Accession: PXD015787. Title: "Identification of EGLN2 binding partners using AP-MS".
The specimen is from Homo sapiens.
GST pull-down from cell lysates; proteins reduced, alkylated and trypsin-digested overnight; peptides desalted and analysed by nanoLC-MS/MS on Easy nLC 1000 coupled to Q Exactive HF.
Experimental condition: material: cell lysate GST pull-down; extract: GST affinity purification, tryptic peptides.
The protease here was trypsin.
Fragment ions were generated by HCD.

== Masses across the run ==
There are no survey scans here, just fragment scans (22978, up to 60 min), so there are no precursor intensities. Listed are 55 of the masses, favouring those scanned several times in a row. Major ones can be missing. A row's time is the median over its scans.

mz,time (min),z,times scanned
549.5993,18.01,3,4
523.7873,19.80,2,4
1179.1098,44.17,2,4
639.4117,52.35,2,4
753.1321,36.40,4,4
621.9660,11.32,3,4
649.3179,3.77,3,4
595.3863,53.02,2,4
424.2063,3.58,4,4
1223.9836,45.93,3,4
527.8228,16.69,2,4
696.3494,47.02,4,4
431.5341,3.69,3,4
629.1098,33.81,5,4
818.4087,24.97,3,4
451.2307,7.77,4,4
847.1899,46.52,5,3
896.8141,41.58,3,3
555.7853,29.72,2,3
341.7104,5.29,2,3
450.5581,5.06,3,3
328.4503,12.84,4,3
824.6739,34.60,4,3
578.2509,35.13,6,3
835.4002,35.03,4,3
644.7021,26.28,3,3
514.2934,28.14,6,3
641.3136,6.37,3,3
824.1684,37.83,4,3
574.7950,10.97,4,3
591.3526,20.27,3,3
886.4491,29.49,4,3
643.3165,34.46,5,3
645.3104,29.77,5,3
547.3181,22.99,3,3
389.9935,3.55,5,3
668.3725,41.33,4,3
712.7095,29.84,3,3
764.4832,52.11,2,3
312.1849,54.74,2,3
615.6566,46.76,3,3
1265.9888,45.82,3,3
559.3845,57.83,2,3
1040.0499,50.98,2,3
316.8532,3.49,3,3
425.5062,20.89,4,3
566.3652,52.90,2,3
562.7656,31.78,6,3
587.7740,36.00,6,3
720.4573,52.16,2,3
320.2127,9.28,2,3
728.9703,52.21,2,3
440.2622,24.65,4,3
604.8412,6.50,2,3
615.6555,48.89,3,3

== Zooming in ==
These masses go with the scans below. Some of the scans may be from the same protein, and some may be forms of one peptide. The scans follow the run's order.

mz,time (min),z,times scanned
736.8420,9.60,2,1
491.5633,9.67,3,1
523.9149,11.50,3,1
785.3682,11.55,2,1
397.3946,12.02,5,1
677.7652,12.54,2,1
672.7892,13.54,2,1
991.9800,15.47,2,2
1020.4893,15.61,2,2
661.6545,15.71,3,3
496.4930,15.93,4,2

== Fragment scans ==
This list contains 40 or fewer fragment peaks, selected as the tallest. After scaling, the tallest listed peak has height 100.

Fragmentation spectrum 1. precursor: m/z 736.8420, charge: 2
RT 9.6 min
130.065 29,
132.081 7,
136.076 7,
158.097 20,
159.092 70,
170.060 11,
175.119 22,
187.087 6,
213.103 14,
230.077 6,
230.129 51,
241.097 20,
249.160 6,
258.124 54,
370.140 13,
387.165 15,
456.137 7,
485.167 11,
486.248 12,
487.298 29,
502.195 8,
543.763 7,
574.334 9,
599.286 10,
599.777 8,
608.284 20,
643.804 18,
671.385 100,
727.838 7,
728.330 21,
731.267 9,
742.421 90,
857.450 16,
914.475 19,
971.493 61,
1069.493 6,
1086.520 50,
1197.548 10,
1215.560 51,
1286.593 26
Peak identities: y1+ 175.12; y4+ 487.30; y5+ 574.33; y6+ 671.39; y7+ 742.42; y8+ 857.45; y9+ 914.48; y10+ 971.49; y10++ 486.25; y11+ 1086.52; y11++ 543.76; y12+ 1215.56; y12++ 608.28; y13+ 1286.59; y13++ 643.80; b2+ 258.12; b3+ 387.17; b4+ 502.20; b7+ 731.27; y11-NH3+ 1069.49; y12-H2O+ 1197.55; y12-NH3++ 599.78; a2+ 230.13; precursor-H2O++ 727.84; precursor-NH3++ 728.33; internal-DGG 230.08; Imm-W 159.09
Assignment: WAEDGGDAPSPSKR - 0.99

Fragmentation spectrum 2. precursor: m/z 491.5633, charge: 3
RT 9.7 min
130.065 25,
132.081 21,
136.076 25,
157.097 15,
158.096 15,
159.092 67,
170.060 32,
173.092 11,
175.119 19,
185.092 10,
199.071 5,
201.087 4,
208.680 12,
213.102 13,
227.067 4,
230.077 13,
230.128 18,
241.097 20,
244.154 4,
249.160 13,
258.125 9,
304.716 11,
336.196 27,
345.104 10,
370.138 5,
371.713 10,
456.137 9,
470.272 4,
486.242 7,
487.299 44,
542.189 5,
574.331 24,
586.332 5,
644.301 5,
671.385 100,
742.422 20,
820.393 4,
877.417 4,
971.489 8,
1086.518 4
The same neutral mass as scan 1, in a different charge state and at about the same time. Recurring here: scan 1's b2+, y1+, y4+, y5+, y6+, y7+, y10+ and y11+.
Peak identities: y1+ 175.12; y4+ 487.30; y4++ 244.15; y5+ 574.33; y6+ 671.39; y6++ 336.20; y7+ 742.42; y7++ 371.71; y10+ 971.49; y11+ 1086.52; b2+ 258.13; y4-NH3+ 470.27; a2+ 230.13; internal-PS-CO 157.10; internal-AE-CO 173.09; internal-PS 185.09; internal-AE 201.09; internal-DGG 230.08; internal-DGGD 345.10; Imm-W 159.09
Assignment: WAEDGGDAPSPSKR - 0.99

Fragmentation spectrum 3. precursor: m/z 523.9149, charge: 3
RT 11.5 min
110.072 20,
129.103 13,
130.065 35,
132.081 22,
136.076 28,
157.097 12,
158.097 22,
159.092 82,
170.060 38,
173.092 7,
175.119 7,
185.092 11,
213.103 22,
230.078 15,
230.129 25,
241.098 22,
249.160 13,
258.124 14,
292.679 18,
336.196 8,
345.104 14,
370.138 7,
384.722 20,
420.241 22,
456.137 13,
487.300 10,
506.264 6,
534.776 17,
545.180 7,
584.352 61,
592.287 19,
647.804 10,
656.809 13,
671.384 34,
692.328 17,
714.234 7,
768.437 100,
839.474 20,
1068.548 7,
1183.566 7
Compared with scan 1, this peptide measures about 97.05 Da heavier. Shared peaks include that scan's b2+. Moved by the same mass: that scan's y4+ to 584.35 (y5+ here), y5+ to 671.38 (y6+ here), y6+ to 768.44 (y7+ here), y7+ to 839.47 (y8+ here), y10+ to 1068.55 (y11+ here).
Peak identities: y4+ 487.30; y5+ 584.35; y5++ 292.68; y6+ 671.38; y6++ 336.20; y7+ 768.44; y7++ 384.72; y8+ 839.47; y8++ 420.24; y10++ 506.26; y11+ 1068.55; y11++ 534.78; y12+ 1183.57; y12++ 592.29; y13++ 656.81; y14++ 692.33; b2+ 258.12; y13-H2O++ 647.80; a2+ 230.13; internal-PS-CO 157.10; internal-PS 185.09; internal-DGG 230.08; internal-DGGD 345.10; Imm-W 159.09
Assignment: WAEDGGDAPSPSKRP - 0.99

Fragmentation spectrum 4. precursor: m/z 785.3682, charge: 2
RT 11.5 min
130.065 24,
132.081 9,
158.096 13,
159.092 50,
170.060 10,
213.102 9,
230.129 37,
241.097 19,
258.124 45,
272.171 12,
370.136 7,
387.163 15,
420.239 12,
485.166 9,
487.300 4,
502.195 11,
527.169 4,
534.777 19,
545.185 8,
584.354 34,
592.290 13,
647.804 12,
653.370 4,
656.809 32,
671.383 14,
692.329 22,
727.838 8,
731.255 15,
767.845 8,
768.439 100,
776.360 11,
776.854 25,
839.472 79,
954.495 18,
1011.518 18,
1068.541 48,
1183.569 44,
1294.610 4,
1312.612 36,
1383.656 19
The same neutral mass as scan 3, at another charge and at about the same time. The peaks in common include scan 3's y8+, y8++, y11+, y11++, y12+, y12++, y13++ and y14++.
Peak identities: y2+ 272.17; y4+ 487.30; y5+ 584.35; y6+ 671.38; y7+ 768.44; y8+ 839.47; y8++ 420.24; y9+ 954.50; y10+ 1011.52; y11+ 1068.54; y11++ 534.78; y12+ 1183.57; y12++ 592.29; y13+ 1312.61; y13++ 656.81; y14+ 1383.66; y14++ 692.33; b2+ 258.12; b3+ 387.16; b4+ 502.20; b7+ 731.26; b14++ 727.84; y6-H2O+ 653.37; y13-H2O+ 1294.61; y13-H2O++ 647.80; a2+ 230.13; precursor-H2O++ 776.36; precursor-NH3++ 776.85; Imm-W 159.09
Assignment: WAEDGGDAPSPSKRP - 0.99

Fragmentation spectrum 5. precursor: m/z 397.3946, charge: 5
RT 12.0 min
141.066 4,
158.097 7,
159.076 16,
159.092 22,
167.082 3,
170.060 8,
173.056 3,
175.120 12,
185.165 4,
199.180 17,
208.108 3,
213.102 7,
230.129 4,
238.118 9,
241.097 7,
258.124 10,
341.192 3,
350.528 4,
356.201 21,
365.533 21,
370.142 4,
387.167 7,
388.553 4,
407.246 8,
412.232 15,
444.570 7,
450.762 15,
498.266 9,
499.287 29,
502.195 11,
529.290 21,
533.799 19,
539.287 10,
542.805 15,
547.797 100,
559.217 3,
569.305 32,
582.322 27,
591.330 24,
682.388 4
Against scan 3, this peptide measures about 413.21 Da heavier. Shared peaks include scan 3's b2+. Moved by the same mass, divided by the ion's charge: scan 3's y5++ to 499.29 (y8++ here), y6++ to 542.81 (y9++ here), y7++ to 591.33 (y10++ here).
Peak identities: y1+ 175.12; y4+ 529.29; y6++ 407.25; y7++ 450.76; y8++ 499.29; y9++ 542.81; y10++ 591.33; b2+ 258.12; b3+ 387.17; b4+ 502.20; b5+ 559.22; y3-NH3++ 208.11; y9-H2O++ 533.80; y10-H2O++ 582.32; a2+ 230.13; internal-DG 173.06; Imm-W 159.09
Assignment: WAEDGGDAPSPSKRPWAR - 0.99

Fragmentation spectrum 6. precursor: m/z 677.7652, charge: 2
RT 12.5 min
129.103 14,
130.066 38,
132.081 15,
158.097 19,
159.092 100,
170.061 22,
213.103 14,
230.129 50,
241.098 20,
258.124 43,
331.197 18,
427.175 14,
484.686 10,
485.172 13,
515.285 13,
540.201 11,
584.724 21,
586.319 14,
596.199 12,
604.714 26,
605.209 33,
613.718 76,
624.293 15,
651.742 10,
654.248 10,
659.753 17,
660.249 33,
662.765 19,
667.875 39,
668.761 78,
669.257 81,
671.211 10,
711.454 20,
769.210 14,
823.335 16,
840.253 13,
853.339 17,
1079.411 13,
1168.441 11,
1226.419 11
Relative to scan 1, the neutral mass is about 118.15 Da lighter. Recurring here: that scan's b2+. Shifted by that mass, divided by the ion's charge: scan 1's y10+ to 853.34 (y9+ here), y10++ to 427.18 (y9++ here), y11++ to 484.69 (y10++ here), y13+ to 1168.44 (y12+ here), y13++ to 584.72 (y12++ here).
Peak identities: y3+ 331.20; y5+ 515.29; y6+ 586.32; y9+ 853.34; y9++ 427.18; y10++ 484.69; y12+ 1168.44; y12++ 584.72; b2+ 258.12; b7+ 769.21; b8+ 840.25; y1-H2O+ 129.10; y11-H2O+ 1079.41; y11-H2O++ 540.20; a2+ 230.13; precursor-H2O++ 668.76; precursor-NH3++ 669.26; Imm-W 159.09
Assignment: WAEDGGDAPSPSK, carrying a calcium ion in place of two protons (+37.947 Da) at an undetermined site - 0.90

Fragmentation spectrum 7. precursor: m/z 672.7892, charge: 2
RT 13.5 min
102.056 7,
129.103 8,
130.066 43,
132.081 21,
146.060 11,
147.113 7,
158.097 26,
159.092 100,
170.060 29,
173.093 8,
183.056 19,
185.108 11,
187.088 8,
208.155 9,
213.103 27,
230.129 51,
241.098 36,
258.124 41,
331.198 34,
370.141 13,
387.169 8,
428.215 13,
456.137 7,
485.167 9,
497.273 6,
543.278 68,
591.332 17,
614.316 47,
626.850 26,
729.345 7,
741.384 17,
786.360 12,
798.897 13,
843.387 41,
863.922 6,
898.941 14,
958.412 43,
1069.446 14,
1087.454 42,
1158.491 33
Against scan 6, this peptide measures about 9.95 Da lighter. Shared peaks include scan 6's b2+ and y3+. Shifted by that mass: that scan's y9+ to 843.39, y12+ to 1158.49.
Peak identities: y1+ 147.11; y3+ 331.20; y5+ 543.28; y6+ 614.32; y7+ 729.35; y8+ 786.36; y9+ 843.39; y10+ 958.41; y11+ 1087.45; y12+ 1158.49; b2+ 258.12; b3+ 387.17; y1-H2O+ 129.10; y4-H2O+ 428.22; y11-H2O+ 1069.45; a2+ 230.13; Imm-E 102.06; Imm-W 159.09
Assignment: WAEDGGDAPS[Formyl]PSK - 0.85; alternatively other - 0.15

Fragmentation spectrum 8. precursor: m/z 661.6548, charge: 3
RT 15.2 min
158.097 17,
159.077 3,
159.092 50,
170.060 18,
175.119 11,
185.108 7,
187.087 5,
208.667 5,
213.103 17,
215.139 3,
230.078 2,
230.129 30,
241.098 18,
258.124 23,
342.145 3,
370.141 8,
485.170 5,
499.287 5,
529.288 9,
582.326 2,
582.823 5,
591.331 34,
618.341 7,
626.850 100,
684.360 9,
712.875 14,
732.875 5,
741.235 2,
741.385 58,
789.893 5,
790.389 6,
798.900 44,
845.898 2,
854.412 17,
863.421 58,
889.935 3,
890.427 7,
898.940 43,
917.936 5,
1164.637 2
Same neutral mass as scan 5, in a different charge state, but 3 min later. The peaks in common include scan 5's b2+, y1+, y4+, y8++ and y10++.
Peak identities: y1+ 175.12; y4+ 529.29; y8++ 499.29; y10++ 591.33; y11++ 626.85; y12++ 684.36; y13++ 712.88; y14++ 741.39; y15++ 798.90; y16++ 863.42; y17++ 898.94; b2+ 258.12; y10-NH3+ 1164.64; y10-H2O++ 582.33; y10-NH3++ 582.82; y11-NH3++ 618.34; y14-NH3++ 732.88; y15-H2O++ 789.89; y15-NH3++ 790.39; y16-H2O++ 854.41; y17-H2O++ 889.94; y17-NH3++ 890.43; a2+ 230.13; internal-DGG 230.08; Imm-W 159.09
Assignment: WAEDGGDAPSPSKRPWAR - 0.99

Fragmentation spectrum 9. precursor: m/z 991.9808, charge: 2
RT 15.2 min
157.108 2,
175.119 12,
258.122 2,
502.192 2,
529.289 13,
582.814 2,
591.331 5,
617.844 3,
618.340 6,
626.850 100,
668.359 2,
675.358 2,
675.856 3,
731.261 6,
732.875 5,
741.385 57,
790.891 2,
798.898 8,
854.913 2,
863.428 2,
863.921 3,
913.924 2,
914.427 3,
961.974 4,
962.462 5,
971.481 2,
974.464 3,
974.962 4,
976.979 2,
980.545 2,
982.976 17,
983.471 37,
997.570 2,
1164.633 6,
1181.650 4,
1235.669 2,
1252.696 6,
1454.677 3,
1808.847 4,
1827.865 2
Same neutral mass as scan 8, at another charge and at about the same time. Recurring here: scan 8's b2+, y1+, y4+, y10++, y11++, y14++, y15++ and y16++.
Peak identities: y1+ 175.12; y4+ 529.29; y8+ 997.57; y10+ 1181.65; y10++ 591.33; y11+ 1252.70; y11++ 626.85; y14++ 741.39; y15++ 798.90; y16++ 863.43; b2+ 258.12; b4+ 502.19; b7+ 731.26; b14+ 1454.68; b17+ 1808.85; y1-H2O+ 157.11; y5-NH3+ 668.36; y8-NH3+ 980.55; y10-NH3+ 1164.63; y10-NH3++ 582.81; y11-NH3+ 1235.67; y11-H2O++ 617.84; y11-NH3++ 618.34; y12-H2O++ 675.36; y12-NH3++ 675.86; y14-NH3++ 732.88; y16-NH3++ 854.91; precursor-H2O++ 982.98; precursor-NH3++ 983.47
Assignment: WAEDGGDAPSPSKRPWAR - 0.90

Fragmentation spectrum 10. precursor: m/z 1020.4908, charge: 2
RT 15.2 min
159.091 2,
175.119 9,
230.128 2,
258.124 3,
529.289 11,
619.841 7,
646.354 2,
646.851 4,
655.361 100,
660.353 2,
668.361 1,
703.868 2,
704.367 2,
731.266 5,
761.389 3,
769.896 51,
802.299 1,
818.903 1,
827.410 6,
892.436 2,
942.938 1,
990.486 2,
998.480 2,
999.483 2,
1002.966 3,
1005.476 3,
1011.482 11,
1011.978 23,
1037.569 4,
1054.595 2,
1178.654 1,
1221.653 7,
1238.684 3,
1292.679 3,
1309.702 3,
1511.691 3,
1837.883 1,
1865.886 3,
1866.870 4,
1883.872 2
Peak identities: y1+ 175.12; y4+ 529.29; y8+ 1054.60; y10+ 1238.68; y10++ 619.84; y11++ 655.36; y14++ 769.90; y15++ 827.41; b2+ 258.12; b7+ 731.27; b8+ 802.30; b14+ 1511.69; y5-NH3+ 668.36; y8-NH3+ 1037.57; y10-NH3+ 1221.65; y11-NH3+ 1292.68; y11-H2O++ 646.35; y11-NH3++ 646.85; y12-H2O++ 703.87; y12-NH3++ 704.37; y14-NH3++ 761.39; y15-NH3++ 818.90; a2+ 230.13; precursor-H2O++ 1011.48; precursor-NH3++ 1011.98; Imm-W 159.09
Assignment: WAEDGGDAPSPSK[Carbamidomethyl]RPWAR - 0.40; alternatively other - 0.60

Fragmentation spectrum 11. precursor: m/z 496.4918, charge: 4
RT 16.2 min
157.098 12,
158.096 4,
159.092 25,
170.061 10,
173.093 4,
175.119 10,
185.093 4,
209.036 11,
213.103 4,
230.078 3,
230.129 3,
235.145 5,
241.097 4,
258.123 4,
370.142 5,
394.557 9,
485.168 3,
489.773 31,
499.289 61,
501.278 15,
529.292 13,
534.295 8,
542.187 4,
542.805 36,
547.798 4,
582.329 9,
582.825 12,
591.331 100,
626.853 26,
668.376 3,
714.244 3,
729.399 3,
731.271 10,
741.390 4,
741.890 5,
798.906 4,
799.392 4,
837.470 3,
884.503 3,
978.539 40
Same neutral mass as scan 5, in a different charge state, but 4 min later. Recurring here: scan 5's b2+, y1+, y4+, y8++, y9++ and y10++.
Peak identities: y1+ 175.12; y4+ 529.29; y8++ 499.29; y9++ 542.81; y10++ 591.33; y10+++ 394.56; y11++ 626.85; y14++ 741.39; y15++ 798.91; b2+ 258.12; b7+ 731.27; y9-NH3++ 534.30; y10-H2O++ 582.33; y10-NH3++ 582.83; a2+ 230.13; internal-PS-CO 157.10; internal-PS 185.09; internal-DGG 230.08; Imm-W 159.09; y14++ 13C 741.89
Assignment: WAEDGGDAPSPSKRPWAR - 0.99

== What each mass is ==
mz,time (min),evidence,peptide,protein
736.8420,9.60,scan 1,WAEDGGDAPSPSKR,EGLN2
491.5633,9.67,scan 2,WAEDGGDAPSPSKR,EGLN2
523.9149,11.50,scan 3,WAEDGGDAPSPSKRP,EGLN2
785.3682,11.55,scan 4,WAEDGGDAPSPSKRP,EGLN2
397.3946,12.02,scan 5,WAEDGGDAPSPSKRPWAR,EGLN2
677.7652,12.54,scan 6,WAEDGGDAPSPSK + a calcium ion in place of two protons (+37.947 Da) (site open),EGLN2
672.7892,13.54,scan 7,WAEDGGDAPS[Formyl]PSK,EGLN2
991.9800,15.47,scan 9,WAEDGGDAPSPSKRPWAR,EGLN2
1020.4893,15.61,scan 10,WAEDGGDAPSPSK[Carbamidomethyl]RPWAR (only a guess),"EGLN2, if the peptide is right"
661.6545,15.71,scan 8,WAEDGGDAPSPSKRPWAR,EGLN2
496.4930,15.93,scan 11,WAEDGGDAPSPSKRPWAR,EGLN2

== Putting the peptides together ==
- Scans 1, 2, 3, 4, 5, 6, 7, 8, 9 and 11: 4 peptides of Prolyl hydroxylase EGLN2 (EGLN2, Q96KS0). These scans cover residues 121-138 of its 407 residues. Scan 10 may belong here too.